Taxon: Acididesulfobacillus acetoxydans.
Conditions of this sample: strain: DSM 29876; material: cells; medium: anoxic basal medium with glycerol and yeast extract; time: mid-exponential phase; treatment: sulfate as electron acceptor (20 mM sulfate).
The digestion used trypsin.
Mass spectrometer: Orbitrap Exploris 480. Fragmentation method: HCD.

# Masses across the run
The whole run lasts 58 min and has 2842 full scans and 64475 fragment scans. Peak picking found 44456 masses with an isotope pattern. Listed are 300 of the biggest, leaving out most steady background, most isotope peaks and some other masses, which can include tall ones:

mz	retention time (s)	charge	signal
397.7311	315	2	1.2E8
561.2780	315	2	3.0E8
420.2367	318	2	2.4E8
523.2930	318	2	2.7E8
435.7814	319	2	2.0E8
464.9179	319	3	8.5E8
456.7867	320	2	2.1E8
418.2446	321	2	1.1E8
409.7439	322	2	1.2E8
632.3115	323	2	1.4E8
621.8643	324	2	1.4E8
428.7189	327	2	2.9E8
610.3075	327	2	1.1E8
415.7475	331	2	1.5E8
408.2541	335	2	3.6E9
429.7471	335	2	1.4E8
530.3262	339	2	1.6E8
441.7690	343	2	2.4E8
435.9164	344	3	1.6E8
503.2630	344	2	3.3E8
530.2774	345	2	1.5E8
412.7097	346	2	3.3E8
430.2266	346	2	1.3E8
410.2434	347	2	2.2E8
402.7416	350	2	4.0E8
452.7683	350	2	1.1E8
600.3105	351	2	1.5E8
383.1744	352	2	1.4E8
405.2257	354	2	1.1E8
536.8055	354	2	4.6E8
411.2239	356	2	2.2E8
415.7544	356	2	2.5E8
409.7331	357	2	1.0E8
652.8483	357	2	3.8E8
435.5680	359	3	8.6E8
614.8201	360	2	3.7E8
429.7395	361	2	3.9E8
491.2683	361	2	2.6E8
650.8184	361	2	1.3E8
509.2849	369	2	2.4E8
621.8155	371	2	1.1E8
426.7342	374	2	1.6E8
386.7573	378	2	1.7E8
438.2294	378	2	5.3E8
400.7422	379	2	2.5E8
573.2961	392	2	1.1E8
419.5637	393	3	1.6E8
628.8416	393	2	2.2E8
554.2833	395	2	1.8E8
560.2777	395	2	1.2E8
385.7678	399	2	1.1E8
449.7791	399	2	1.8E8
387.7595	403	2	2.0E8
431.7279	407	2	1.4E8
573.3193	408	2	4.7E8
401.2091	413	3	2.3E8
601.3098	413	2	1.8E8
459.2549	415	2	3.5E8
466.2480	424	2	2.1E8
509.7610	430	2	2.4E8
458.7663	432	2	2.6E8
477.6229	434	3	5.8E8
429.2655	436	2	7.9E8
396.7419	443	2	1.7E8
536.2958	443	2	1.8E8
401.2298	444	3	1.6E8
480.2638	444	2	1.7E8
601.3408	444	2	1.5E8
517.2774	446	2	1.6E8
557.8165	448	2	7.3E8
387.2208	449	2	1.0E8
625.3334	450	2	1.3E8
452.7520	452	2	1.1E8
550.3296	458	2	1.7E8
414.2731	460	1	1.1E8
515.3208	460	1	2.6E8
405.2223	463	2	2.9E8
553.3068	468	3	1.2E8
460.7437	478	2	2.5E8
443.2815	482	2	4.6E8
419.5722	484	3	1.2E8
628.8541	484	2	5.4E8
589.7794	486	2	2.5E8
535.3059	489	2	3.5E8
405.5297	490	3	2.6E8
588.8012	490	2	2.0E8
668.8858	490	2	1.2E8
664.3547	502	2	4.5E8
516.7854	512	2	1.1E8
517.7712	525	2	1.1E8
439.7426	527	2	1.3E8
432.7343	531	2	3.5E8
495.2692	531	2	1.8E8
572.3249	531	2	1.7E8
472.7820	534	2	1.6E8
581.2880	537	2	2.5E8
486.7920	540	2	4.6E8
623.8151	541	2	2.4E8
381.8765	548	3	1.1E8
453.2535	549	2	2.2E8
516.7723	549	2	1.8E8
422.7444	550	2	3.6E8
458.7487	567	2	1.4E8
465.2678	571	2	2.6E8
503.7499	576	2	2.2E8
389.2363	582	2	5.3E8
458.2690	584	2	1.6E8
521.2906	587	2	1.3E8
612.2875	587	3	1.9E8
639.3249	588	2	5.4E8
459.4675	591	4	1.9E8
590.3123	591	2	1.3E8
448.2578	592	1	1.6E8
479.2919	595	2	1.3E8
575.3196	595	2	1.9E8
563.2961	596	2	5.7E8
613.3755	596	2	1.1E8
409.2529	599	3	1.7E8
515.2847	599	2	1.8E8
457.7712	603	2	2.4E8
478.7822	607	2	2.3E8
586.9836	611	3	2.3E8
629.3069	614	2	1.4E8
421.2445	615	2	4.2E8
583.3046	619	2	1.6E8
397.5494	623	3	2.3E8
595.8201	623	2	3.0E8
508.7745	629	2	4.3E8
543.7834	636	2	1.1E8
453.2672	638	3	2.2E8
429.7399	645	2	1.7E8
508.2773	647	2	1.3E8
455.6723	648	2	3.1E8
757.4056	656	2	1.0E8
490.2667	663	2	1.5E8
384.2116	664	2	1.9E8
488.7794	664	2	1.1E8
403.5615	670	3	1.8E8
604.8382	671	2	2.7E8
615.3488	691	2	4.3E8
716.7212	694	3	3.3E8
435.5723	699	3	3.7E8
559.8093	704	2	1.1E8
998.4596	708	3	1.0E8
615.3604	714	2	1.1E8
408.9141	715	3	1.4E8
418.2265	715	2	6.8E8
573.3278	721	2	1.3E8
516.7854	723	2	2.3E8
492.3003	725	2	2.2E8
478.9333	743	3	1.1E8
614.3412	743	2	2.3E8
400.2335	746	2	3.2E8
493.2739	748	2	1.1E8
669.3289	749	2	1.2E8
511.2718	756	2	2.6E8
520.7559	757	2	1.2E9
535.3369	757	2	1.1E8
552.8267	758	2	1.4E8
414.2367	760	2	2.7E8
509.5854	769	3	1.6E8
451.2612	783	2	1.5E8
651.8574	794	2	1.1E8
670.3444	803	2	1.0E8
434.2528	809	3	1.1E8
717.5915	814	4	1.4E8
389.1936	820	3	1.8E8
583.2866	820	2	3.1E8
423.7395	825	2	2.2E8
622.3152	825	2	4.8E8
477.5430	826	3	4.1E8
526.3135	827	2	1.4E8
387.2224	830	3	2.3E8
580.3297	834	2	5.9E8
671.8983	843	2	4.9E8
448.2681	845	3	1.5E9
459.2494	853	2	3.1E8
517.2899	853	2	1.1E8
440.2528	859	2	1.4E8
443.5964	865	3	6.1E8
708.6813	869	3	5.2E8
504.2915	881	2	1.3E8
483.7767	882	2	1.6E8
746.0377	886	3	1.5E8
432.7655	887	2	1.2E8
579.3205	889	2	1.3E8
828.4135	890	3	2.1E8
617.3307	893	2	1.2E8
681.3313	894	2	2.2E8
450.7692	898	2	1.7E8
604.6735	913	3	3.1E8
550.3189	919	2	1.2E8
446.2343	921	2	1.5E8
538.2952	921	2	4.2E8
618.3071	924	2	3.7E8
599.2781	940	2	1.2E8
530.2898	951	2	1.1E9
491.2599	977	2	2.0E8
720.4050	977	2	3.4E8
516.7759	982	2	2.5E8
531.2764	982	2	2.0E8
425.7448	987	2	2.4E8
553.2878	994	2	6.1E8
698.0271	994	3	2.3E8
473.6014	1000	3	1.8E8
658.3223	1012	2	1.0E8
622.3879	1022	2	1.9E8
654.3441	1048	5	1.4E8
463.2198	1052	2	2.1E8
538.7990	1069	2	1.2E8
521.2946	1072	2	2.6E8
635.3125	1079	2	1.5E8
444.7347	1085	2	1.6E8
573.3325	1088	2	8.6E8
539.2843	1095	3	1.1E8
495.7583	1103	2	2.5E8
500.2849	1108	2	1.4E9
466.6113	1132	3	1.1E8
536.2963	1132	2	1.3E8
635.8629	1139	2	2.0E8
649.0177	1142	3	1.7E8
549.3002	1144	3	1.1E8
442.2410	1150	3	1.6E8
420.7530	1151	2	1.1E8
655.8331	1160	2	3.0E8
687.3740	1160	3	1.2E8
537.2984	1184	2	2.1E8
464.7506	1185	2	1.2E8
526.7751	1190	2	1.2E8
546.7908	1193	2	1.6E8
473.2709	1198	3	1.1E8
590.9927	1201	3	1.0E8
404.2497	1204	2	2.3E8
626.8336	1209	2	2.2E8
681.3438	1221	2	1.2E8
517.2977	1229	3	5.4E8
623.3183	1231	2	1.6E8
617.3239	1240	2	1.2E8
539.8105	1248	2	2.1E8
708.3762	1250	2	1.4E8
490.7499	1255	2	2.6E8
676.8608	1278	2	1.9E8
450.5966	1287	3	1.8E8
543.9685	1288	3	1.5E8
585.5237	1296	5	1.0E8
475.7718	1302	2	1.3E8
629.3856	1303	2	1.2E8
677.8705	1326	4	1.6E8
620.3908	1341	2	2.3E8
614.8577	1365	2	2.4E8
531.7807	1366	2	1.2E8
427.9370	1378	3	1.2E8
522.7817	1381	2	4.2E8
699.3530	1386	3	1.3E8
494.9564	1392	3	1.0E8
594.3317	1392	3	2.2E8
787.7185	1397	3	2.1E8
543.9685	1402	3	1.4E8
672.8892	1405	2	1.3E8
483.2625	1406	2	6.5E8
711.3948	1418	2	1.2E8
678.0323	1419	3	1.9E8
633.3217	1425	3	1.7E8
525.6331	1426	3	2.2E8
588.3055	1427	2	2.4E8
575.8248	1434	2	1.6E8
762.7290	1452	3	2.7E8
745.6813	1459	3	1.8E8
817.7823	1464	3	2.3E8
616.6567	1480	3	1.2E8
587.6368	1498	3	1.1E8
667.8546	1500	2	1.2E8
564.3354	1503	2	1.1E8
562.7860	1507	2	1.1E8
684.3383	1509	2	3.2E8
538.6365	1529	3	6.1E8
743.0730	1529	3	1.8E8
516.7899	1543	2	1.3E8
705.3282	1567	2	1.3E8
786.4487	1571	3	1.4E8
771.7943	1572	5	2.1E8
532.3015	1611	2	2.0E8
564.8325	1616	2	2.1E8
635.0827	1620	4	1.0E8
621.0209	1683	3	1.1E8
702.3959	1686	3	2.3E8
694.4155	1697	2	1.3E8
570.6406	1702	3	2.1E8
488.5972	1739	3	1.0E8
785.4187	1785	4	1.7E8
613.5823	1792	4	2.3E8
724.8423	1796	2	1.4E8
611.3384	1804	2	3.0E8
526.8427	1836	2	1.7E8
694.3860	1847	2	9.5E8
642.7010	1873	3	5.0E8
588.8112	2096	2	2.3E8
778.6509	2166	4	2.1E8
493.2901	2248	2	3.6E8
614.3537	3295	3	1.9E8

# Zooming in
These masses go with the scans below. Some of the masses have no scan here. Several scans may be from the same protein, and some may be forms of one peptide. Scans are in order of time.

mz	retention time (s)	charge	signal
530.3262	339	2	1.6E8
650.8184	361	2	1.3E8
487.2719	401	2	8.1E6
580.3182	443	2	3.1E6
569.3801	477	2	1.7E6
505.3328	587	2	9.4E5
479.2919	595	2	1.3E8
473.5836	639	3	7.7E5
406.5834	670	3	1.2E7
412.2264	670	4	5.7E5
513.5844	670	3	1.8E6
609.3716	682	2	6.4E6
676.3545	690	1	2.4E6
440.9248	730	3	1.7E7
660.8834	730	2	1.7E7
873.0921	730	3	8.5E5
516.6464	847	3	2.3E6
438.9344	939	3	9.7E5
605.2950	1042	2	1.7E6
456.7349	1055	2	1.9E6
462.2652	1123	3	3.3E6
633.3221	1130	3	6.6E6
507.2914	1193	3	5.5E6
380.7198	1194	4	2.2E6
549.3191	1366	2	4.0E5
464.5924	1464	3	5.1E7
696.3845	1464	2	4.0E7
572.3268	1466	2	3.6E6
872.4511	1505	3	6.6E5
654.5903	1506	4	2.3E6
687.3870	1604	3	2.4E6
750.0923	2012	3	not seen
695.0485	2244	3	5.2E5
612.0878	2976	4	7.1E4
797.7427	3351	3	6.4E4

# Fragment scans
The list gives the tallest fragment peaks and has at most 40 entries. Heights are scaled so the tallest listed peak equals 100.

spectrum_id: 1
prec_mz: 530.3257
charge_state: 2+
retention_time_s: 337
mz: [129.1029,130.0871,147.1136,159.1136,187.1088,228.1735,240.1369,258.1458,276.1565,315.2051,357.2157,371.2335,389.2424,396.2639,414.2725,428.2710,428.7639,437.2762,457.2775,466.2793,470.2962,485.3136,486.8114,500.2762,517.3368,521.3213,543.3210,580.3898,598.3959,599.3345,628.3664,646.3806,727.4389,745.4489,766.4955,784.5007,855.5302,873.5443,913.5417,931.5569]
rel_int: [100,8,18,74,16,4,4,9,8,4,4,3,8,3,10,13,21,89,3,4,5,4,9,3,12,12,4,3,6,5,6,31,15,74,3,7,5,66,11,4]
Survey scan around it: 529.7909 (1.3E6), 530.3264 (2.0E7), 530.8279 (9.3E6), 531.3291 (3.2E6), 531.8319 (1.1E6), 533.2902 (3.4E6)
Annotation: 147.1136 [y1]; 276.1565 [y2]; 389.2424 [y3]; 517.3368 [y4]; 646.3806 [y5]; 745.4489 [y6]; 873.5443 [y7]; 437.2762 [y7^2]; 486.8114 [y8^2]; 187.1088 [b2]; 315.2051 [b3]; 414.2725 [b4]; 543.3210 [b5]; 784.5007 [b7]; 913.5417 [b8]; 457.2775 [b8^2]; 129.1029 [y1-18]; 130.0871 [y1-17]; 258.1458 [y2-18]; 371.2335 [y3-18]; 628.3664 [y5-18]; 727.4389 [y6-18]; 855.5302 [y7-18]; 428.2710 [y7-18^2]; 428.7639 [y7-17^2]; 396.2639 [b4-18]; 159.1136 [a2]; 521.3213 [prec-18^2]; 228.1735 [internal VK]; 357.2157 [internal KVE]; 485.3136 [internal KVEK]; 500.2762 [internal EKLE]
Candidates, best first:
#1 SVKVEKLEK (confident, 99%)
Protein: Trigger factor (tig, A0A8S0Y1G2)

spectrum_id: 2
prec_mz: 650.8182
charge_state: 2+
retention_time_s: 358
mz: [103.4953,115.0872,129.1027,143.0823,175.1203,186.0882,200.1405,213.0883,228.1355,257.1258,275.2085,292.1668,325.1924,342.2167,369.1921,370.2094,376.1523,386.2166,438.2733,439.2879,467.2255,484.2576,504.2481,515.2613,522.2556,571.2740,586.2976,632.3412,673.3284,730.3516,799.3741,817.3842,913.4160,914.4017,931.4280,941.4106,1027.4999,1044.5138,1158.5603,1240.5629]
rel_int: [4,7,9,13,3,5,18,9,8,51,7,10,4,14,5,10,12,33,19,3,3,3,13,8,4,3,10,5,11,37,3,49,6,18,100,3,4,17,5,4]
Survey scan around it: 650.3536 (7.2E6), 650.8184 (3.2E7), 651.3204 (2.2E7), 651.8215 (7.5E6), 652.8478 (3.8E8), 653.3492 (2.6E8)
Annotation: 175.1203 [y1]; 386.2166 [y3]; 515.2613 [y4]; 586.2976 [y5]; 673.3284 [y6]; 730.3516 [y7]; 817.3842 [y8]; 931.4280 [y9]; 1044.5138 [y10]; 1158.5603 [y11]; 143.0823 [b2]; 257.1258 [b3]; 370.2094 [b4]; 484.2576 [b5]; 369.1921 [y3-17]; 799.3741 [y8-18]; 913.4160 [y9-18]; 914.4017 [y9-17]; 571.2740 [y11-17^2]; 467.2255 [b5-17]; 115.0872 [a2]; 342.2167 [a4]; 186.0882 [internal AN]; 200.1405 [internal NI-28]; 228.1355 [internal NI]
Candidates, best first:
#1 AANINSGSAEPNR (confident, 99%)
Protein: Large ribosomal subunit protein uL11 (rplK, A0A8S0W6S9)

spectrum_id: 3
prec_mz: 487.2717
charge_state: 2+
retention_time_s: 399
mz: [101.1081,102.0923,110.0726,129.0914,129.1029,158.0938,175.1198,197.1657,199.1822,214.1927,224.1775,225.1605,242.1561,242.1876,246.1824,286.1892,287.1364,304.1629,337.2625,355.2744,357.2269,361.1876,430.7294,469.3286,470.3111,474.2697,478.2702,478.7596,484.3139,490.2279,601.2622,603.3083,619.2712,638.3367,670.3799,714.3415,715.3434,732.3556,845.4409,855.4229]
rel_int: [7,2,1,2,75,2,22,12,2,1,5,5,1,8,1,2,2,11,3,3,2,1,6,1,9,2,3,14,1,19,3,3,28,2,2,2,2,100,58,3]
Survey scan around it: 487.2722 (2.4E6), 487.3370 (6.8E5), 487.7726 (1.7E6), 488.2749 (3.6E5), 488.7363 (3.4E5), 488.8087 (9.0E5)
Annotation: 175.1198 [y1]; 304.1629 [y2]; 490.2279 [y4]; 619.2712 [y5]; 732.3556 [y6]; 845.4409 [y7]; 242.1876 [b2]; 355.2744 [b3]; 484.3139 [b4]; 670.3799 [b6]; 158.0938 [y1-17]; 287.1364 [y2-17]; 601.2622 [y5-18]; 714.3415 [y6-18]; 224.1775 [b2-18]; 225.1605 [b2-17]; 337.2625 [b3-18]; 101.1081 [a1]; 214.1927 [a2]; 478.2702 [prec-18^2]; 478.7596 [prec-17^2]
Candidates, best first:
#1 KLLEGEER (confident, 99%)
Protein: Trigger factor (tig, A0A8S0Y1G2)

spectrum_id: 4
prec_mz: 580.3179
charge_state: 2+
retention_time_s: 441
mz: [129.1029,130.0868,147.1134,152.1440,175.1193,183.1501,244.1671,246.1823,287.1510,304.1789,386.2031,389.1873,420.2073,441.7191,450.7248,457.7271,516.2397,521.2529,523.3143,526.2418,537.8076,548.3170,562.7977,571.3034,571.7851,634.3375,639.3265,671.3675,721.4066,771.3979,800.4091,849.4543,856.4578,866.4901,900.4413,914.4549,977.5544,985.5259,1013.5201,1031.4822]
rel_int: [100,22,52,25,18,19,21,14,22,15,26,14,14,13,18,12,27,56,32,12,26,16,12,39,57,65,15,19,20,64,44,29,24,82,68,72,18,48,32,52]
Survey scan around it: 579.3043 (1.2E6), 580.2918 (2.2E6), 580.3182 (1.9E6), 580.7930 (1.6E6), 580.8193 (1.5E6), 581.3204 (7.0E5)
Annotation: 147.1134 [y1]; 246.1823 [y2]; 856.4578 [y8]; 304.1789 [b2]; 671.3675 [b6]; 800.4091 [b7]; 914.4549 [b8]; 457.7271 [b8^2]; 1013.5201 [b9]; 129.1029 [y1-18]; 130.0868 [y1-17]; 287.1510 [b2-17]; 985.5259 [a9]
Candidates, best first:
#1 FRPQAAENVK (confident, 99%)
Protein: Trigger factor (tig, A0A8S0Y1G2)
Probable second peptide in the scan: KMEHLTMNR, 2+, precursor 580.29. Ions: 175.1193 [y1]; 389.1873 [b3]; 420.2073 [y3]; 521.2529 [y4]; 634.3375 [y5]; 771.3979 [y6]; 900.4413 [y7]; 1031.4822 [y8]

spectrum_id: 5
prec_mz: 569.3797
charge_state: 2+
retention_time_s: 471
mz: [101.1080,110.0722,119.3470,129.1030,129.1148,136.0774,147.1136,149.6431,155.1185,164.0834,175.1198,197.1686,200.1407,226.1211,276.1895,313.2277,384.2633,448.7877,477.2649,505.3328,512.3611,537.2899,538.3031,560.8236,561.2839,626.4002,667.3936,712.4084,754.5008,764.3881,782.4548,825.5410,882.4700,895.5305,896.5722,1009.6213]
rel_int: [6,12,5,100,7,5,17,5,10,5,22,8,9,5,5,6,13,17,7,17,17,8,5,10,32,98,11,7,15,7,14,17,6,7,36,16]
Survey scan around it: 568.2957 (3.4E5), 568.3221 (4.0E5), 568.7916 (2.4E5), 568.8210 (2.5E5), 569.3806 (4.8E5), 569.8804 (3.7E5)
Annotation: 175.1198 [y1]; 626.4002 [y6]; 754.5008 [y7]; 825.5410 [y8]; 896.5722 [y9]; 448.7877 [y9^2]; 505.3328 [y10^2]; 313.2277 [b3]; 384.2633 [b4]; 512.3611 [b5]; 101.1080 [a1]; 200.1407 [internal AK]; 129.1148 [R immonium]
Candidates, best first:
#1 KLAAKPAVALR (confident, 99%)
Protein: short-chain-enoyl-CoA hydratase (DEACI_1774, A0A8S0WXR9)

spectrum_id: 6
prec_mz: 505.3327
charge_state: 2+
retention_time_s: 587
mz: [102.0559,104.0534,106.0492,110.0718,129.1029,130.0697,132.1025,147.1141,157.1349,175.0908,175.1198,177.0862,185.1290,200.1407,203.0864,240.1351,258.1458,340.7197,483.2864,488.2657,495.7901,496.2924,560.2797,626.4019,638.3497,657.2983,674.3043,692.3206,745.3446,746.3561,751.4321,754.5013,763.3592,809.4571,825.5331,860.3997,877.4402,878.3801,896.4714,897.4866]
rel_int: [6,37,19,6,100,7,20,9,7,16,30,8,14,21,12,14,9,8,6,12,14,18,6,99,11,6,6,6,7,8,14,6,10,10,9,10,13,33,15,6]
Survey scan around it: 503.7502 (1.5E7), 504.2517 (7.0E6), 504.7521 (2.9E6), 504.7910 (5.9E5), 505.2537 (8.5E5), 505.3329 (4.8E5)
Against scan 5, the neutral mass is about 128.09 Da lighter. Recurring here: that scan's y1, y6, y7 and y8. Moved by the same mass: that scan's b3 to 185.1290 (b2 here).
Annotation: 175.1198 [y1]; 626.4019 [y6]; 754.5013 [y7]; 825.5331 [y8]; 185.1290 [b2]; 157.1349 [a2]
Candidates, best first:
#1 LAAKPAVALR (probable, 90%)
Protein: short-chain-enoyl-CoA hydratase (DEACI_1774, A0A8S0WXR9)

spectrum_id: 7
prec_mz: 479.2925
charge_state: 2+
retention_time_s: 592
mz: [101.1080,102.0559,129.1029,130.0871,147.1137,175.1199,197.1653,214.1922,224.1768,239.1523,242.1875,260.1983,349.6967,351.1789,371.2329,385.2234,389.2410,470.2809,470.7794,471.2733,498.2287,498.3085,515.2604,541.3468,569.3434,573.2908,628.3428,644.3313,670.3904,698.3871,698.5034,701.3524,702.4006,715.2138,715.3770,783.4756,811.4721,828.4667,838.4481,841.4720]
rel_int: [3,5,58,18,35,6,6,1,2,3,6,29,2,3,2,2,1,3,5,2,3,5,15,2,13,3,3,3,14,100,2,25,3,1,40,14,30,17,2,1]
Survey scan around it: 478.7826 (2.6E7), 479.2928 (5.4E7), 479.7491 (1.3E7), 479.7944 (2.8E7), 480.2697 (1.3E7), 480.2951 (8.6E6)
Annotation: 147.1137 [y1]; 260.1983 [y2]; 389.2410 [y3]; 702.4006 [y6]; 385.2234 [b3]; 498.3085 [b4]; 569.3434 [b5]; 698.3871 [b6]; 349.6967 [b6^2]; 811.4721 [b7]; 129.1029 [y1-18]; 130.0871 [y1-17]; 371.2329 [y3-18]; 239.1523 [b2-17]; 541.3468 [a5]; 670.3904 [a6]; 783.4756 [a7]; 470.7794 [prec-17^2]; 101.1080 [K immonium]; 102.0559 [E immonium]
Candidates, best first:
#1 VREIAELK (confident, 99%)
Protein: Large ribosomal subunit protein uL11 (rplK, A0A8S0W6S9)
Probable second peptide in the scan: KISIPNER, 2+, precursor 478.78. Ions: 175.1199 [y1]; 242.1875 [b2]; 515.2604 [y4]; 628.3428 [y5]; 715.3770 [y6]; 828.4667 [y7]

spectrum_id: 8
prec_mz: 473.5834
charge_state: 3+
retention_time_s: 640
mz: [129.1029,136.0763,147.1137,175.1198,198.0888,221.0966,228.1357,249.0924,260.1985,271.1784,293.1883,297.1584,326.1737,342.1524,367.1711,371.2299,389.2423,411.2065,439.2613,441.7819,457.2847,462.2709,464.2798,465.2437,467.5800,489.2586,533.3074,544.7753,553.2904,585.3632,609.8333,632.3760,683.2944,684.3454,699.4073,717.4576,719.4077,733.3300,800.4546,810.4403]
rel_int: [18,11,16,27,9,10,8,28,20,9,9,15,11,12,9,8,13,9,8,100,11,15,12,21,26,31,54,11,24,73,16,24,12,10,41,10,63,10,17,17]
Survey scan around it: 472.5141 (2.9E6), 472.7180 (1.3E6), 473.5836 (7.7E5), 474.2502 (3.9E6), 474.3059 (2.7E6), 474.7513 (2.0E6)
Annotation: 175.1198 [y1]; 684.3454 [y5]; 489.2586 [y7^2]; 553.2904 [y8^2]; 609.8333 [y9^2]; 544.7753 [y8-17^2]; 467.5800 [prec-18^3]
Candidates, best first:
#1 EALQHRPWPER (confident, 99%)
Protein: Demethylmenaquinone methyltransferase (menG, A0A8S0XWG5)
Probable second peptide in the scan: M[+15.9949]TNPVELK, 2+, precursor 474.25. Ions: 147.1137 [y1]; 249.0924 [b2]; 260.1985 [y2]; 389.2423 [y3]; 585.3632 [y5]; 699.4073 [y6]; 800.4546 [y7]

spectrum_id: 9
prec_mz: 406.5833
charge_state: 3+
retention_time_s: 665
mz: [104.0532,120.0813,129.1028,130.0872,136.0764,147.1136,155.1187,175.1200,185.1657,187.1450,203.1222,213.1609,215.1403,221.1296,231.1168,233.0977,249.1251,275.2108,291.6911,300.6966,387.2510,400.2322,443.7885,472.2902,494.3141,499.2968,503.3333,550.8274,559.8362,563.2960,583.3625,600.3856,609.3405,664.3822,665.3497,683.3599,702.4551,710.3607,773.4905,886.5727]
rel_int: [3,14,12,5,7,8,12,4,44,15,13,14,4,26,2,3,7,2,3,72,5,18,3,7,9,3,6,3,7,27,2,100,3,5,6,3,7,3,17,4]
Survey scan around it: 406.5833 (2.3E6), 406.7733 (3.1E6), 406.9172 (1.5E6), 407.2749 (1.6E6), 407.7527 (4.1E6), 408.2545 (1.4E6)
Annotation: 147.1136 [y1]; 275.2108 [y2]; 702.4551 [y6]; 773.4905 [y7]; 387.2510 [y7^2]; 886.5727 [y8]; 443.7885 [y8^2]; 494.3141 [y9^2]; 559.8362 [y10^2]; 231.1168 [b2]; 129.1028 [y1-18]; 130.0872 [y1-17]; 550.8274 [y10-18^2]; 203.1222 [a2]; 104.0532 [M immonium]
Candidates, best first:
#1 VMTIAGLKEKK (confident, 99%)
Protein: 3-methyl-2-oxobutanoate hydroxymethyltransferase (panB, A0A8S0VW86)

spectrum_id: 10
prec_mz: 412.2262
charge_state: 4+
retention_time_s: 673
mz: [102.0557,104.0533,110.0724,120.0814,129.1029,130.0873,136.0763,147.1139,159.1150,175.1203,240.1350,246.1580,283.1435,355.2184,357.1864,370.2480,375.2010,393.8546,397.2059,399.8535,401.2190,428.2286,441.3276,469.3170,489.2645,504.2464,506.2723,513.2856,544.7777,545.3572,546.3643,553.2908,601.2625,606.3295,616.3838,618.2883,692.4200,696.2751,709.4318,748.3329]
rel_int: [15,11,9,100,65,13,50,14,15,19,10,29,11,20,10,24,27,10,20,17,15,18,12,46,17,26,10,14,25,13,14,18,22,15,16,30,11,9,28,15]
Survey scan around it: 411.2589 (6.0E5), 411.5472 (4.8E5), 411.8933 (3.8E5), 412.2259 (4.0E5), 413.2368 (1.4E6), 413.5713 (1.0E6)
Relative to scan 8, this peptide measures about 227.15 Da heavier. Shared peaks include scan 8's y1, y7^2 and y8^2.
Annotation: 175.1203 [y1]; 401.2190 [y3]; 489.2645 [y7^2]; 553.2908 [y8^2]; 357.1864 [b3]; 428.2286 [b4]; 544.7777 [y8-17^2]; 102.0557 [E immonium]; 110.0724 [H immonium]
Candidates, best first:
#1 AREALQHRPWPER (confident, 99%)
Protein: Demethylmenaquinone methyltransferase (menG, A0A8S0XWG5)

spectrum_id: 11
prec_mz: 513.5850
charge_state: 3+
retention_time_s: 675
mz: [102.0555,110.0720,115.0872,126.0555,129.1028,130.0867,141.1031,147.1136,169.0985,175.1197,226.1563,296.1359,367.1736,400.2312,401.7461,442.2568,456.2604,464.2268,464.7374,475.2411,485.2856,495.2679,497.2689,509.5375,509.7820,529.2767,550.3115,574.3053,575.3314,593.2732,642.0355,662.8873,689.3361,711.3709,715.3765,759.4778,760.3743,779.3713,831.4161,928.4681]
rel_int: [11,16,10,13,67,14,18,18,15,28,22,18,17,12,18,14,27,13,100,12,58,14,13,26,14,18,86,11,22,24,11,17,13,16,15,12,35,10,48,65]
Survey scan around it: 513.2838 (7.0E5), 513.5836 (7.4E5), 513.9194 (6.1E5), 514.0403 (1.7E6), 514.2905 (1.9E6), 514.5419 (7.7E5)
Annotation: 175.1197 [y1]; 464.2268 [y4]; 593.2732 [y5]; 779.3713 [y7]; 689.3361 [b6]; 760.3743 [b7]; 400.2312 [y4-64]; 529.2767 [y5-64]; 715.3765 [y7-64]; 928.4681 [b9-18]; 464.7374 [b9-18^2]; 102.0555 [E immonium]
Candidates, best first:
#1 M[+15.9949]KDLNAASVEAAM[+15.9949]R (probable, 90%)
Protein: Large ribosomal subunit protein uL11 (rplK, A0A8S0W6S9)

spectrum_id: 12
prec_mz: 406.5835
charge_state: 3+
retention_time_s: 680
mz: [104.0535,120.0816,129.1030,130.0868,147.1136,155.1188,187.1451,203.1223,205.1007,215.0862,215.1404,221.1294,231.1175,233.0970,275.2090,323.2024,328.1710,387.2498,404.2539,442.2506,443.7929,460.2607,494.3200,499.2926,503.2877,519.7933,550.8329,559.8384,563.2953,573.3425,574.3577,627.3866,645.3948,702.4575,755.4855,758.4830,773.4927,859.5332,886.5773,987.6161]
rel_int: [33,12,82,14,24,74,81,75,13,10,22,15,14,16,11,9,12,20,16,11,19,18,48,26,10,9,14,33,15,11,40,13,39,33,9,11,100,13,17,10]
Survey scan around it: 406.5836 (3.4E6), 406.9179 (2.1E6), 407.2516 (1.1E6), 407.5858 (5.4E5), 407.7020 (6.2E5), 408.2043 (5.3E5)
Annotation: nothing assigned
Candidates, best first: unassigned

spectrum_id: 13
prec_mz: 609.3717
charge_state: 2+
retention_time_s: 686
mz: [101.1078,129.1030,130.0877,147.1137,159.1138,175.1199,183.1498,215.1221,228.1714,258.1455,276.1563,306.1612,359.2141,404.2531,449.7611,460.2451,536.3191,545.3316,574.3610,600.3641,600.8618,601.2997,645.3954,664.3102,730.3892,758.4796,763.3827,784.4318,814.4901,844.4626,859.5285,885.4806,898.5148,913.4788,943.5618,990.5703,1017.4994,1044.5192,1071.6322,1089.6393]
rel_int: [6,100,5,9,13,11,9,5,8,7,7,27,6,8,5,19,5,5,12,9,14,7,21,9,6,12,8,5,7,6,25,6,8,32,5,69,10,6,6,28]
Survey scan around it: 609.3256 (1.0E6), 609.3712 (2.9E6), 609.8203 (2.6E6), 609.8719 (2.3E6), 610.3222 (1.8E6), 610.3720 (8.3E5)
Annotation: 147.1137 [y1]; 276.1563 [y2]; 404.2531 [y3]; 574.3610 [y5]; 645.3954 [y6]; 758.4796 [y7]; 859.5285 [y8]; 990.5703 [y9]; 1089.6393 [y10]; 228.1714 [b2]; 359.2141 [b3]; 814.4901 [b8]; 1071.6322 [b10]; 536.3191 [b10^2]; 129.1030 [y1-18]; 130.0877 [y1-17]; 258.1455 [y2-18]; 101.1078 [a1]; 600.3641 [prec-18^2]; 600.8618 [prec-17^2]
Candidates, best first:
#1 KVMTIAGLKEK (confident, 99%)
Protein: 3-methyl-2-oxobutanoate hydroxymethyltransferase (panB, A0A8S0VW86)
Probable second peptide in the scan: ALDRVSAAEMR, 2+, precursor 609.82. Ions: 175.1199 [y1]; 306.1612 [y2]; 664.3102 [y6]; 763.3827 [y7]; 784.4318 [b8]; 913.4788 [b9]; 1044.5192 [b10]

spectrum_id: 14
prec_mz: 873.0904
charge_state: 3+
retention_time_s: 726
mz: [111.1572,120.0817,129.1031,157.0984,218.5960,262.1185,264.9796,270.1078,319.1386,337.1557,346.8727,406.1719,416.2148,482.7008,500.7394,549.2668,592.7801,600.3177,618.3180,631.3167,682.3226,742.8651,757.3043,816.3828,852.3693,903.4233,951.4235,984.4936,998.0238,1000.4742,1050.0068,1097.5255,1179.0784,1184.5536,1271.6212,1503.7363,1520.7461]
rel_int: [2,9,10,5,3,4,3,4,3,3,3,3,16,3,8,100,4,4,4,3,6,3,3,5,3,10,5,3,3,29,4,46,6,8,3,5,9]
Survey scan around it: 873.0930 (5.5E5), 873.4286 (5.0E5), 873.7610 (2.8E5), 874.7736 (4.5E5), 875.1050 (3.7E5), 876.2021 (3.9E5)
Annotation: 416.2148 [y4]; 631.3167 [y6]; 816.3828 [y8]; 903.4233 [y9]; 1000.4742 [y10]; 500.7394 [y10^2]; 1097.5255 [y11]; 549.2668 [y11^2]; 1184.5536 [y12]; 592.7801 [y12^2]; 1050.0068 [y22^2]; 262.1185 [b2]; 319.1386 [b3]; 406.1719 [b4]; 618.3180 [b6]; 1520.7461 [b16]; 129.1031 [y1-18]; 600.3177 [b6-18]; 270.1078 [internal PGD]; 120.0817 [F immonium]
Candidates, best first:
#1 FNGSLVKPGSASNSSSPPSGQTNPGDK (probable, 90%)
Protein: Sporulation and spore germination (DEACI_0140, A0A8S0WKP5)

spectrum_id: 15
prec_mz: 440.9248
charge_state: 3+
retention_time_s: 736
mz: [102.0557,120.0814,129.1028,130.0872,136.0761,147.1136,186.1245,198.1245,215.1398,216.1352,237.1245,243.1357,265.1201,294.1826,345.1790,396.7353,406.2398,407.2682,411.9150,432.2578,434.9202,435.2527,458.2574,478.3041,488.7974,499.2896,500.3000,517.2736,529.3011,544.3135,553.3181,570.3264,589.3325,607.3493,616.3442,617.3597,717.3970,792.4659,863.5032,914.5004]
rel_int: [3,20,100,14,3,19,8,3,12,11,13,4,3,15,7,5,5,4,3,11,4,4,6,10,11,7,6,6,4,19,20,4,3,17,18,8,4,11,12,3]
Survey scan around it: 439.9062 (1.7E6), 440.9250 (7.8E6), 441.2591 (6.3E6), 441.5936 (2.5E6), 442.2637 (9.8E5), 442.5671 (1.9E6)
Annotation: 147.1136 [y1]; 294.1826 [y2]; 407.2682 [y3]; 478.3041 [y4]; 607.3493 [y5]; 792.4659 [y7]; 396.7353 [y7^2]; 863.5032 [y8]; 432.2578 [y8^2]; 488.7974 [y9^2]; 553.3181 [y10^2]; 411.9150 [y11^3]; 216.1352 [b2]; 345.1790 [b3]; 529.3011 [b5]; 914.5004 [b9]; 129.1028 [y1-18]; 130.0872 [y1-17]; 589.3325 [y5-18]; 544.3135 [y10-18^2]; 198.1245 [b2-18]; 434.9202 [prec-18^3]; 435.2527 [prec-17^3]; 186.1245 [internal GK]; 215.1398 [internal EL-28]; 243.1357 [internal EL]; 102.0557 [E immonium]; 120.0814 [F immonium]
Candidates, best first:
#1 SKELAGKEALFK (confident, 99%)
Protein: Trigger factor (tig, A0A8S0Y1G2)

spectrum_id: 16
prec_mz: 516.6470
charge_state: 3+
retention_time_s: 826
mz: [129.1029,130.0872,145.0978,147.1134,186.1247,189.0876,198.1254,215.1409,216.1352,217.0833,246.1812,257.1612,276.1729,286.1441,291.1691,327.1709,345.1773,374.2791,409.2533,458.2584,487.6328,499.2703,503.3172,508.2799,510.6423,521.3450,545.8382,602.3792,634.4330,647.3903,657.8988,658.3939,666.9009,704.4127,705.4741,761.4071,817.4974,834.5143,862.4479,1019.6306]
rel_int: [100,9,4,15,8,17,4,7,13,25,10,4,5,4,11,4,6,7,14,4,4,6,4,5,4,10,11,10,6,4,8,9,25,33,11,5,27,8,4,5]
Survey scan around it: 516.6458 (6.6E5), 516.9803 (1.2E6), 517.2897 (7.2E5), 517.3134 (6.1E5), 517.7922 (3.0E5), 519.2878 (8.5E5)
Compared with scan 15, this peptide measures about 227.17 Da heavier. Recurring here: that scan's b2, b3 and y1. Shifted by that mass: that scan's y2 to 521.3450 (y4 here), y3 to 634.4330 (y5 here), y4 to 705.4741 (y6 here), y5 to 834.5143 (y7 here), y7 to 1019.6306 (y9 here).
Annotation: 147.1134 [y1]; 246.1812 [y2]; 374.2791 [y3]; 521.3450 [y4]; 634.4330 [y5]; 705.4741 [y6]; 834.5143 [y7]; 1019.6306 [y9]; 545.8382 [y10^2]; 602.3792 [y11^2]; 666.9009 [y12^2]; 487.6328 [y13^3]; 216.1352 [b2]; 345.1773 [b3]; 458.2584 [b4]; 129.1029 [y1-18]; 130.0872 [y1-17]; 817.4974 [y7-17]; 657.8988 [y12-18^2]; 658.3939 [y12-17^2]; 198.1254 [b2-18]; 327.1709 [b3-18]; 510.6423 [prec-18^3]; 186.1247 [internal GK]; 257.1612 [internal AGK]; 276.1729 [internal FK]
Candidates, best first:
#1 SKELAGKEALFKVK (confident, 99%)
Protein: Trigger factor (tig, A0A8S0Y1G2)

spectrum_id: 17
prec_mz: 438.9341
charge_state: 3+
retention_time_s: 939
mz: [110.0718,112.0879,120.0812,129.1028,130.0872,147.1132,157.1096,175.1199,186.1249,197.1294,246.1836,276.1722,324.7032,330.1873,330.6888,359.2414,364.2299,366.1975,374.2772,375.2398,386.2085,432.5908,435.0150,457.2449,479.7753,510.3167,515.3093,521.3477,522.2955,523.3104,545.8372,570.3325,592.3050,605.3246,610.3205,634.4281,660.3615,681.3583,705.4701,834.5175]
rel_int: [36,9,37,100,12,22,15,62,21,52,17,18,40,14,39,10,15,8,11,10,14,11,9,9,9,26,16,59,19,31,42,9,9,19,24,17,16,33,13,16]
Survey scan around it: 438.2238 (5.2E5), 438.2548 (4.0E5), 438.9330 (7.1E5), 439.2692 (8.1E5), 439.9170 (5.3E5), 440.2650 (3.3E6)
Relative to scan 16, the neutral mass is about 233.14 Da lighter. Shared peaks include that scan's y1, y2, y3, y4, y5, y6, y7 and y10^2.
Annotation: 147.1132 [y1]; 246.1836 [y2]; 374.2772 [y3]; 521.3477 [y4]; 634.4281 [y5]; 705.4701 [y6]; 834.5175 [y7]; 510.3167 [y9^2]; 545.8372 [y10^2]; 610.3205 [b6]; 681.3583 [b7]; 129.1028 [y1-18]; 130.0872 [y1-17]; 592.3050 [b6-18]; 197.1294 [a2]; 186.1249 [internal GK]; 276.1722 [internal FK]; 375.2398 [internal FKV]; 120.0812 [F immonium]
Candidates, best first:
#1 [-18.0106]-ELAGKEALFKVK (likely, 75%)
Protein: Trigger factor (tig, A0A8S0Y1G2), if the peptide is right

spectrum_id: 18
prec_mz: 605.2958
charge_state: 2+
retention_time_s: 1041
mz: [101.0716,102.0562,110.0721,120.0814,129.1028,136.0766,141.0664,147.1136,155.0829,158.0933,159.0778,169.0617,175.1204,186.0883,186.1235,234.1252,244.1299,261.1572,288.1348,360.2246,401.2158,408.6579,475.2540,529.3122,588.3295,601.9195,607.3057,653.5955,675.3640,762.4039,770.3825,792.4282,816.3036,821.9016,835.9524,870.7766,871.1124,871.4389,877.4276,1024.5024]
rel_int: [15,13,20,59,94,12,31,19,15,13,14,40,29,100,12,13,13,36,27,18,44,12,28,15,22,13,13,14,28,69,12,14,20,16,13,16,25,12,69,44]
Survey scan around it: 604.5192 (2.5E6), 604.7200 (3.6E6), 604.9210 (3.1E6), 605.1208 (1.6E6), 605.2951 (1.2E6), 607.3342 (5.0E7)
Annotation: 147.1136 [y1]; 261.1572 [y2]; 360.2246 [y3]; 475.2540 [y4]; 675.3640 [y6]; 762.4039 [y7]; 877.4276 [y8]; 1024.5024 [y9]; 186.0883 [b2]; 129.1028 [y1-18]; 244.1299 [y2-17]; 169.0617 [b2-17]; 158.0933 [a2]; 120.0814 [F immonium]
Candidates, best first:
#1 ANFDSSLDVNK (confident, 99%)
Protein: Phosphate propanoyltransferase (DEACI_0805, A0A8S0XCS4)

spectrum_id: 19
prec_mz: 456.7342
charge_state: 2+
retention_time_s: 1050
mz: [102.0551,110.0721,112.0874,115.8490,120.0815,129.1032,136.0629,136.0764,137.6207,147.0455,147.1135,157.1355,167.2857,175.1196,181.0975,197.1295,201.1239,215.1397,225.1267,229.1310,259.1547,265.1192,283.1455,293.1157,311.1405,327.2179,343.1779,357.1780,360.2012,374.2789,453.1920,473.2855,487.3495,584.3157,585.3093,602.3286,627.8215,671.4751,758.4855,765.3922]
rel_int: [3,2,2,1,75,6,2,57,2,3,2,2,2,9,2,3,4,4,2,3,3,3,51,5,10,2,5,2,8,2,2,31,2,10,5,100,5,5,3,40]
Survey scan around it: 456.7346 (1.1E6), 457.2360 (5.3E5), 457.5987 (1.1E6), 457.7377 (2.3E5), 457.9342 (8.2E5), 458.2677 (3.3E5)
Annotation: 175.1196 [y1]; 360.2012 [y3]; 473.2855 [y4]; 602.3286 [y5]; 765.3922 [y6]; 311.1405 [b2]; 229.1310 [y2-17]; 343.1779 [y3-17]; 584.3157 [y5-18]; 283.1455 [a2]; 265.1192 [internal YE-28]; 293.1157 [internal YE]; 357.1780 [internal ELN]; 102.0551 [E immonium]; 112.0874 [R-17 immonium]; 120.0815 [F immonium]; 136.0764 [Y immonium]
Candidates, best first:
#1 FYELNAR (confident, 99%)
Protein: Acyl-ACP thioesterase (DEACI_1555, A0A8S0WG58)

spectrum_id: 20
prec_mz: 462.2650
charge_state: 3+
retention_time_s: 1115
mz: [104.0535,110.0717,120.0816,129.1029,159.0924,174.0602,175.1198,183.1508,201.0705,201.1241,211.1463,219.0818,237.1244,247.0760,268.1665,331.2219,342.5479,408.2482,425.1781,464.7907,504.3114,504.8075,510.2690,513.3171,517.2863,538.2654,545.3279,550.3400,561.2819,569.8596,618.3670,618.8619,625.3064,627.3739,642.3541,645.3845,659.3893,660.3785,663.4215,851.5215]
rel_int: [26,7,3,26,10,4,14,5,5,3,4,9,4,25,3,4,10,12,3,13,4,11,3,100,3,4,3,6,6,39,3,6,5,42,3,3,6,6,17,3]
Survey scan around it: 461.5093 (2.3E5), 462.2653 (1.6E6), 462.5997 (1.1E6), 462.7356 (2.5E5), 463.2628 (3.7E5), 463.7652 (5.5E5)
Annotation: 175.1198 [y1]; 331.2219 [y2]; 517.2863 [y4]; 645.3845 [y5]; 408.2482 [y7^2]; 464.7907 [y8^2]; 513.3171 [y9^2]; 342.5479 [y9^3]; 569.8596 [y10^2]; 627.3739 [y11^2]; 247.0760 [b2]; 504.3114 [y9-18^2]; 504.8075 [y9-17^2]; 618.3670 [y11-18^2]; 618.8619 [y11-17^2]; 219.0818 [a2]; 183.1508 [internal LP-28]; 211.1463 [internal LP]; 268.1665 [internal PLG]; 104.0535 [M immonium]
Candidates, best first:
#1 MDLPLGIKGERR (confident, 99%)
Protein: Thioesterase superfamily (DEACI_1716, A0A8S0VWN6)

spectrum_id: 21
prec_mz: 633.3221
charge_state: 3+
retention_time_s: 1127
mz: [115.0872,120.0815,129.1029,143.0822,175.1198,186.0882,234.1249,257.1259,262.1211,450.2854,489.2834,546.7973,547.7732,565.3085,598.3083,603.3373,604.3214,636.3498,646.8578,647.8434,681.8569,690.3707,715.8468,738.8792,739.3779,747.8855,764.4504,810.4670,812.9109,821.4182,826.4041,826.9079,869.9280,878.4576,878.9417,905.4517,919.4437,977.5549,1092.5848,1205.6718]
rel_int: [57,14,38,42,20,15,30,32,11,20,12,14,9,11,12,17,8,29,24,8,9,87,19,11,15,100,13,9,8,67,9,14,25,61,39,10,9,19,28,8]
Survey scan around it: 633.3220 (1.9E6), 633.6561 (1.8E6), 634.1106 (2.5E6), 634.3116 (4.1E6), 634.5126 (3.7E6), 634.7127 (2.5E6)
Annotation: 175.1198 [y1]; 450.2854 [y3]; 565.3085 [y4]; 636.3498 [y5]; 764.4504 [y6]; 977.5549 [y8]; 489.2834 [y8^2]; 1092.5848 [y9]; 546.7973 [y9^2]; 1205.6718 [y10]; 603.3373 [y10^2]; 646.8578 [y11^2]; 690.3707 [y12^2]; 747.8855 [y13^2]; 821.4182 [y14^2]; 143.0822 [b2]; 257.1259 [b3]; 681.8569 [y12-17^2]; 738.8792 [y13-18^2]; 739.3779 [y13-17^2]; 812.9109 [y14-17^2]; 869.9280 [y15-17^2]; 905.4517 [y16-17^2]; 115.0872 [a2]; 186.0882 [internal AN]; 234.1249 [internal NF-28]; 262.1211 [internal NF]; 120.0815 [F immonium]
Candidates, best first:
#1 AANFDSSLDVNKADFKR (confident, 99%)
Protein: Phosphate propanoyltransferase (DEACI_0805, A0A8S0XCS4)

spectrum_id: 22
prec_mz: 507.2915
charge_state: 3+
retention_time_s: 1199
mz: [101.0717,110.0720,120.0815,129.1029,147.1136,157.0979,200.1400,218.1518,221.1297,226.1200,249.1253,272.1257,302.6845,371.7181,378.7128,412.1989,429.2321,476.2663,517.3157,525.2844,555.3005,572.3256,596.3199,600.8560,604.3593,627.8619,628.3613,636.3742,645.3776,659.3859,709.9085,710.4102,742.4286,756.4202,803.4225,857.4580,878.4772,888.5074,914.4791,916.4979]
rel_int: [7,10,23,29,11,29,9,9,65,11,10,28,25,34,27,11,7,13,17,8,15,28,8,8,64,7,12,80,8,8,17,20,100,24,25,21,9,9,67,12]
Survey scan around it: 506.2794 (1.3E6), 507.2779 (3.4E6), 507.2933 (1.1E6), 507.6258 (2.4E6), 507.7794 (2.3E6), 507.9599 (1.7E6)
Annotation: 147.1136 [y1]; 604.3593 [y5]; 302.6845 [y5^2]; 600.8560 [y10^2]; 636.3742 [y11^2]; 709.9085 [y12^2]; 249.1253 [b2]; 803.4225 [b7]; 916.4979 [b8]; 129.1029 [y1-18]; 627.8619 [y11-17^2]; 221.1297 [a2]; 888.5074 [a8]; 120.0815 [F immonium]; 710.4102 [y12^2 M+1]
Candidates, best first:
#1 TFANRVNIPGFRK (confident, 99%)
Protein: Trigger factor (tig, A0A8S0Y1G2)

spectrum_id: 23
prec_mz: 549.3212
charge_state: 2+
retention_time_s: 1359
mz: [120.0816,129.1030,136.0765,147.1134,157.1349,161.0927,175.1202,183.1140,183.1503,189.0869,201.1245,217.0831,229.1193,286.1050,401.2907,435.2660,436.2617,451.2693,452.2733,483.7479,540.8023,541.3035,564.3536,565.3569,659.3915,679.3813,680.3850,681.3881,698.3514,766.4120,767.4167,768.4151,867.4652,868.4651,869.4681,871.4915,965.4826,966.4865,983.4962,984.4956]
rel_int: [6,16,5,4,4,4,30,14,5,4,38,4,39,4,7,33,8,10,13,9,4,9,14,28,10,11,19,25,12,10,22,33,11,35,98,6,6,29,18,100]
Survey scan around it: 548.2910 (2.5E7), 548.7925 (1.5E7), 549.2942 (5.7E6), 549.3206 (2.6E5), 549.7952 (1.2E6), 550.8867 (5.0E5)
Annotation: 175.1202 [y1]; 659.3915 [y6]; 435.2660 [y8^2]; 229.1193 [b2]; 201.1245 [a2]; 540.8023 [prec-17^2]
Candidates, best first:
#1 DLPLGIKGER (probable, 90%)
Protein: Thioesterase superfamily (DEACI_1716, A0A8S0VWN6)
Probable second peptide in the scan: IDTSDIYIR, 2+, precursor 548.29. Ions: 451.2693 [y3]; 564.3536 [y4]; 679.3813 [y5]; 766.4120 [y6]

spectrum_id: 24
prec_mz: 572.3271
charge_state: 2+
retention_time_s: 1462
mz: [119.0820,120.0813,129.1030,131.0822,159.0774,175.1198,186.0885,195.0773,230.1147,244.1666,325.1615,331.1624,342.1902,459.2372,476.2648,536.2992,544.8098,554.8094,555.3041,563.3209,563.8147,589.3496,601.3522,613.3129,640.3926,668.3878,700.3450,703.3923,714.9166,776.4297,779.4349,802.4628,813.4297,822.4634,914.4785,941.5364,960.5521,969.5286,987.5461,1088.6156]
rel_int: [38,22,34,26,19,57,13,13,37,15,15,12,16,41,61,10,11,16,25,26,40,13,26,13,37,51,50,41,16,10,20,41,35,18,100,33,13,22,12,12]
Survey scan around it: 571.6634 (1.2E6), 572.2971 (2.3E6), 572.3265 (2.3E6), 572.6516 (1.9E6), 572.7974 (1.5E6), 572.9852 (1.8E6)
Annotation: 175.1198 [y1]; 476.2648 [y4]; 589.3496 [y5]; 703.3923 [y6]; 802.4628 [y7]; 186.0885 [b2]; 342.1902 [b3]; 555.3041 [b5]; 668.3878 [b6]; 822.4634 [b8]; 969.5286 [b9]; 459.2372 [y4-17]; 941.5364 [y8-17]; 325.1615 [b3-17]; 640.3926 [a6]; 563.3209 [prec-18^2]; 563.8147 [prec-17^2]; 120.0813 [F immonium]
Candidates, best first:
#1 ANRVNIPGFR (confident, 99%)
Protein: Trigger factor (tig, A0A8S0Y1G2)

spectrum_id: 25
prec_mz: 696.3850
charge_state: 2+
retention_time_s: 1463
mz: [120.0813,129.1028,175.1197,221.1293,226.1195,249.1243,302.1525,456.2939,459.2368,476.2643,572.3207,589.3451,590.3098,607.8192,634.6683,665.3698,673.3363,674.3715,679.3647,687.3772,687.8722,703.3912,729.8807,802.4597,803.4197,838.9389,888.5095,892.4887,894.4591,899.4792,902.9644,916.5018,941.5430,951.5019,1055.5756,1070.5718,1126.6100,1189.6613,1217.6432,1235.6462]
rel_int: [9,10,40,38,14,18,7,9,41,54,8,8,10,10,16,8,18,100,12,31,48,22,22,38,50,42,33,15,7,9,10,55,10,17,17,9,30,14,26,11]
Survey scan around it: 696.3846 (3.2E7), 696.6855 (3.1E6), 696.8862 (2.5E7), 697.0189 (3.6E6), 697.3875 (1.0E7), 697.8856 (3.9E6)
Relative to scan 22, the neutral mass is about 128.10 Da lighter. Shared peaks include scan 22's b2, b7 and b8. Shifted by that mass, divided by the ion's charge: that scan's y5 to 476.2643 (y4 here), y11^2 to 572.3207 (y10^2 here).
Annotation: 175.1197 [y1]; 476.2643 [y4]; 589.3451 [y5]; 703.3912 [y6]; 802.4597 [y7]; 572.3207 [y10^2]; 249.1243 [b2]; 590.3098 [b5]; 803.4197 [b7]; 916.5018 [b8]; 1070.5718 [b10]; 1217.6432 [b11]; 459.2368 [y4-17]; 941.5430 [y8-17]; 1055.5756 [y9-17]; 1126.6100 [y10-17]; 302.1525 [b3-18]; 899.4792 [b8-17]; 221.1293 [a2]; 888.5095 [a8]; 687.3772 [prec-18^2]; 687.8722 [prec-17^2]; 120.0813 [F immonium]
Candidates, best first:
#1 TFANRVNIPGFR (confident, 99%)
Protein: Trigger factor (tig, A0A8S0Y1G2)

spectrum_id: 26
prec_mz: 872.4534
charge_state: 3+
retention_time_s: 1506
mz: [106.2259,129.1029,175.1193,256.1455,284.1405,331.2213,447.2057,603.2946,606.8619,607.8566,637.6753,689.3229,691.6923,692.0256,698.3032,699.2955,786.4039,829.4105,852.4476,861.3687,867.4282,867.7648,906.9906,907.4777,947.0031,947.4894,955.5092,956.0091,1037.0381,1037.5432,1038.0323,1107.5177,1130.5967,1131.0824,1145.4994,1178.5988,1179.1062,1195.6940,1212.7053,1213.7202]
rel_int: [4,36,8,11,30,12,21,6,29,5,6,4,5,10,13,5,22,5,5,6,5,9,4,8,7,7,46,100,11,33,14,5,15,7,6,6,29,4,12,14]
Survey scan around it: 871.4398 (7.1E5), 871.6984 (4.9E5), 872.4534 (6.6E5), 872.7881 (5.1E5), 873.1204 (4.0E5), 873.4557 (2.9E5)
Annotation: 175.1193 [y1]; 331.2213 [y2]; 1212.7053 [y10]; 606.8619 [y10^2]; 906.9906 [y16^2]; 955.5092 [y17^2]; 1037.0381 [y18^2]; 1178.5988 [y20^2]; 1195.6940 [y10-17]; 947.0031 [y17-17^2]; 689.3229 [b5-17]; 447.2057 [internal PWY]; 956.0091 [y17^2 M+1]
Candidates, best first:
#1 MKPWYPGEVEADPETVKLVDRR (probable, 90%)
Protein: 4-hydroxybenzoate decarboxylase subunit C (DEACI_2493, A0A8S0WPC2)

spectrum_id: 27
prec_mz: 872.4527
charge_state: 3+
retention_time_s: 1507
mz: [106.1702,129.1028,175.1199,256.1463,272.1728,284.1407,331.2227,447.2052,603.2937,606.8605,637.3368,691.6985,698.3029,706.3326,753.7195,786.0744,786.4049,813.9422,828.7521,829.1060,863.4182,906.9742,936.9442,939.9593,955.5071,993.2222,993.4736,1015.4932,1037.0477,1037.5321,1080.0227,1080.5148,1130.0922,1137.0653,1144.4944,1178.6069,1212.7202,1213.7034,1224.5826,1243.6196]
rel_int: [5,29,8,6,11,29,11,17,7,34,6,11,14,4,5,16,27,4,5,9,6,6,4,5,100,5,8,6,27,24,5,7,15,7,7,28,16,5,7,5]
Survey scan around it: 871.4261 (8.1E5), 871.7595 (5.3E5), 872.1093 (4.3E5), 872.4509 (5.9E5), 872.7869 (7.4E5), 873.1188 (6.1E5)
The same precursor as scan 26 and at about the same time. Recurring here: scan 26's y1, y2, y10, y10^2, y16^2, y17^2, y18^2 and y20^2.
Annotation: 175.1199 [y1]; 331.2227 [y2]; 1212.7202 [y10]; 606.8605 [y10^2]; 813.9422 [y14^2]; 906.9742 [y16^2]; 955.5071 [y17^2]; 1037.0477 [y18^2]; 1130.0922 [y19^2]; 753.7195 [y19^3]; 1178.6069 [y20^2]; 786.0744 [y20^3]; 706.3326 [b5]; 256.1463 [internal PW-28]; 284.1407 [internal PW]; 447.2052 [internal PWY]; 786.4049 [y20^3 M+1]
Candidates, best first:
#1 MKPWYPGEVEADPETVKLVDRR (probable, 90%)
Protein: 4-hydroxybenzoate decarboxylase subunit C (DEACI_2493, A0A8S0WPC2)

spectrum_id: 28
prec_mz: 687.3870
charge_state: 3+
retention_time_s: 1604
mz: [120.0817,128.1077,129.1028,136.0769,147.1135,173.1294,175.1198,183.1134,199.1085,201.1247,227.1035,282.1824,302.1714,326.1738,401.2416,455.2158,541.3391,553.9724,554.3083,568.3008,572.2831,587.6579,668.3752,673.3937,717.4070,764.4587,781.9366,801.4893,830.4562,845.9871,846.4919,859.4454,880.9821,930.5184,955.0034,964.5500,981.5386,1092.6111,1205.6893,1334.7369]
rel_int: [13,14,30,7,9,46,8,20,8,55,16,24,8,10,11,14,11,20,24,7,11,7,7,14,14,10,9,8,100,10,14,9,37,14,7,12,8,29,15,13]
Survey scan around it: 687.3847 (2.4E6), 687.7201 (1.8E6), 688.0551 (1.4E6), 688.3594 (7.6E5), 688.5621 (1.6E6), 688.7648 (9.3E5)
Annotation: 147.1135 [y1]; 673.3937 [y6]; 801.4893 [y7]; 964.5500 [y8]; 1092.6111 [y10]; 1205.6893 [y11]; 1334.7369 [y12]; 717.4070 [y13^2]; 781.9366 [y14^2]; 830.4562 [y15^2]; 880.9821 [y16^2]; 587.6579 [y16^3]; 930.5184 [y17^2]; 201.1247 [b2]; 401.2416 [b4]; 129.1028 [y1-18]; 183.1134 [b2-18]; 282.1824 [b3-18]; 173.1294 [a2]; 199.1085 [internal TP]; 227.1035 [internal PE]; 302.1714 [internal TVT]; 326.1738 [internal PEV]; 455.2158 [internal PEVE]; 568.3008 [internal PEVEL]; 136.0769 [Y immonium]
Candidates, best first:
#1 VTVTPEVELGAYKGLQVEK (confident, 99%)
Protein: Trigger factor (tig, A0A8S0Y1G2)

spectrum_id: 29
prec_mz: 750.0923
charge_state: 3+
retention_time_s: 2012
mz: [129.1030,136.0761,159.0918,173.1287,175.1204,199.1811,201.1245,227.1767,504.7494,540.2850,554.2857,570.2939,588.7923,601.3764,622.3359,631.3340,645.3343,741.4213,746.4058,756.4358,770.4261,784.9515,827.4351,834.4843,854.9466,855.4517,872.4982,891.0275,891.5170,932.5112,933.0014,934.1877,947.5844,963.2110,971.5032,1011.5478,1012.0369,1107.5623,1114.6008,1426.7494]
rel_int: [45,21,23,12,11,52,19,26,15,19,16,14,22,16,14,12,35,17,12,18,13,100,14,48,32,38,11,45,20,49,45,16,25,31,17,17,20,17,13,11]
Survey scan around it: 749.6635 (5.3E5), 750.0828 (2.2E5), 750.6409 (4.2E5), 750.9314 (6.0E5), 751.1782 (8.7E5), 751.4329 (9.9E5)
Annotation: 741.4213 [y6]; 1426.7494 [y12]; 770.4261 [y13^2]; 827.4351 [y14^2]; 932.5112 [y16^2]; 1011.5478 [y18^2]; 227.1767 [b2]; 129.1030 [y1-18]; 199.1811 [a2]; 159.0918 [W immonium]
Candidates, best first:
#1 LLGTPLNLDEWALAHELKSK (probable, 90%)
Protein: Bifunctional ligase/repressor BirA (birA, A0A8S0VVP7)

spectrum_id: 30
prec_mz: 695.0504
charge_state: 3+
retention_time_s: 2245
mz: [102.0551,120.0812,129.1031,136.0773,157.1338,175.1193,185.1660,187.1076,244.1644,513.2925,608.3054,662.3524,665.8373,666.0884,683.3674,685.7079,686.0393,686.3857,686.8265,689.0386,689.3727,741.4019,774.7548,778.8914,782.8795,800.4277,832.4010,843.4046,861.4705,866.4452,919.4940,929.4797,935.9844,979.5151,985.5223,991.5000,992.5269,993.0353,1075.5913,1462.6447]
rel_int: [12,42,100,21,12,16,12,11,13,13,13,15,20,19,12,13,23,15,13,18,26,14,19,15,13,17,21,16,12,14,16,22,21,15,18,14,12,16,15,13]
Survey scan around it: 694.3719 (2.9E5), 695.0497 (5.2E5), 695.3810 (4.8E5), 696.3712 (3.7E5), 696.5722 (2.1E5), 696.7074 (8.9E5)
Annotation: nothing assigned
Candidates, best first: no peptide assigned

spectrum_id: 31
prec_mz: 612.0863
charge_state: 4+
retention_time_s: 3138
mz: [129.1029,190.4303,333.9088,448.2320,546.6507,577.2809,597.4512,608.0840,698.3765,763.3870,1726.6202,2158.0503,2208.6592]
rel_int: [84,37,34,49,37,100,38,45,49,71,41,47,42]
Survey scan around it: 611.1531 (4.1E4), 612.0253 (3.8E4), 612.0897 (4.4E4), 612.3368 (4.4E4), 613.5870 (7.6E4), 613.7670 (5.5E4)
Annotation: 448.2320 [y4]; 577.2809 [y5]; 763.3870 [y7]; 698.3765 [b6]
Candidates, best first:
#1 VREIAELKMKDLNAASVEAAMR (possible, 60%)
Protein: Large ribosomal subunit protein uL11 (rplK, A0A8S0W6S9), if the peptide is right

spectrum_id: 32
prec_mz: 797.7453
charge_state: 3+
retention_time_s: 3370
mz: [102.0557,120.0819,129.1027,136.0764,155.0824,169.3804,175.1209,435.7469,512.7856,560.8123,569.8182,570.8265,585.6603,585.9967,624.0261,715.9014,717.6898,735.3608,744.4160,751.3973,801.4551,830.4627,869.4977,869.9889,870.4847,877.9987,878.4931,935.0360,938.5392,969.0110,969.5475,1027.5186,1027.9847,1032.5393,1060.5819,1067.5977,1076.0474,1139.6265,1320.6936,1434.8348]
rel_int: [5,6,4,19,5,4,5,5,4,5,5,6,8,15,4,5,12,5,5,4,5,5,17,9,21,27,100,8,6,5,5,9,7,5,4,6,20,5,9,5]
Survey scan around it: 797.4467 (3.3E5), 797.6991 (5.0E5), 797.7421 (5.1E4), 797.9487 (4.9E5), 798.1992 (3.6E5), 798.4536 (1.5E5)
Annotation: nothing assigned
Candidates, best first: not identified

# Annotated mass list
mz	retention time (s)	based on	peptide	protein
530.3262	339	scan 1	SVKVEKLEK	tig
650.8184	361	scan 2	AANINSGSAEPNR	rplK
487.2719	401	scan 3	KLLEGEER	tig
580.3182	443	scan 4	FRPQAAENVK	tig
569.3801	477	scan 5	KLAAKPAVALR	short-chain-enoyl-CoA hydratase (A0A8S0WXR9)
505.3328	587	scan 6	LAAKPAVALR	short-chain-enoyl-CoA hydratase (A0A8S0WXR9)
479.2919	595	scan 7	VREIAELK	rplK
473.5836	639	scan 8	EALQHRPWPER	menG
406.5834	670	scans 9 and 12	VMTIAGLKEKK	panB
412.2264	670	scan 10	AREALQHRPWPER	menG
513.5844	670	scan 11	M[+15.9949]KDLNAASVEAAM[+15.9949]R	rplK
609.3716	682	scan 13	KVMTIAGLKEK	panB
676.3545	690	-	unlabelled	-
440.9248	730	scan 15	SKELAGKEALFK	tig
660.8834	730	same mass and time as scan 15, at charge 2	SKELAGKEALFK	tig
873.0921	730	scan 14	FNGSLVKPGSASNSSSPPSGQTNPGDK	Sporulation and spore germination (A0A8S0WKP5)
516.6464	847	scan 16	SKELAGKEALFKVK	tig
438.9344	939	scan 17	[-18.0106]-ELAGKEALFKVK (uncertain)	tig, if the peptide is right
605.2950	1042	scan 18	ANFDSSLDVNK	Phosphate propanoyltransferase (A0A8S0XCS4)
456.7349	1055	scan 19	FYELNAR	Acyl-ACP thioesterase (A0A8S0WG58)
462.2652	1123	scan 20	MDLPLGIKGERR	Thioesterase superfamily (A0A8S0VWN6)
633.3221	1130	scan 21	AANFDSSLDVNKADFKR	Phosphate propanoyltransferase (A0A8S0XCS4)
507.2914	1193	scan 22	TFANRVNIPGFRK	tig
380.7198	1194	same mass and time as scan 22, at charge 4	TFANRVNIPGFRK	tig
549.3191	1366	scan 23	DLPLGIKGER	Thioesterase superfamily (A0A8S0VWN6)
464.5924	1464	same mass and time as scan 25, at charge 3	TFANRVNIPGFR	tig
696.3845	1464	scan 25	TFANRVNIPGFR	tig
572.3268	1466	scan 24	ANRVNIPGFR	tig
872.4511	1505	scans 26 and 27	MKPWYPGEVEADPETVKLVDRR	4-hydroxybenzoate decarboxylase subunit C (A0A8S0WPC2)
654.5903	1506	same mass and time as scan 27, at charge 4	MKPWYPGEVEADPETVKLVDRR	4-hydroxybenzoate decarboxylase subunit C (A0A8S0WPC2)
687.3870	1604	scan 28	VTVTPEVELGAYKGLQVEK	tig
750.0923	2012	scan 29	LLGTPLNLDEWALAHELKSK	birA
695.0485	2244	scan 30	unlabelled	-
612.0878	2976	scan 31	VREIAELKMKDLNAASVEAAMR (uncertain)	rplK, if the peptide is right
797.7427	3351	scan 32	unlabelled	-

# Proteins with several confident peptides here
- Scans 1, 3, 4, 15, 16, 22, 24, 25 and 28: 9 peptides of Trigger factor (tig, A0A8S0Y1G2). These scans cover residues 2-10, 34-46, 110-128, 225-238, 274-281 and 348-357 of its 427 residues. Scan 17 may belong here too.
- Scans 2, 7 and 11: 3 peptides of Large ribosomal subunit protein uL11 (rplK, A0A8S0W6S9). These scans cover residues 82-94 and 105-126 of its 141 residues. Scan 31 may belong here too.
- Scans 5 and 6: 2 peptides of short-chain-enoyl-CoA hydratase (DEACI_1774, A0A8S0WXR9). These scans cover residues 197-207 of its 259 residues.
- Scans 8 and 10: 2 peptides of Demethylmenaquinone methyltransferase (menG, A0A8S0XWG5). These scans cover residues 91-103 of its 250 residues.
- Scans 9 and 13: 2 peptides of 3-methyl-2-oxobutanoate hydroxymethyltransferase (panB, A0A8S0VW86). These scans cover residues 12-23 of its 299 residues.
- Scans 18 and 21: 2 peptides of Phosphate propanoyltransferase (DEACI_0805, A0A8S0XCS4). These scans cover residues 2-18 of its 413 residues.
- Scans 20 and 23: 2 peptides of Thioesterase superfamily (DEACI_1716, A0A8S0VWN6). These scans cover residues 2-13 of its 132 residues.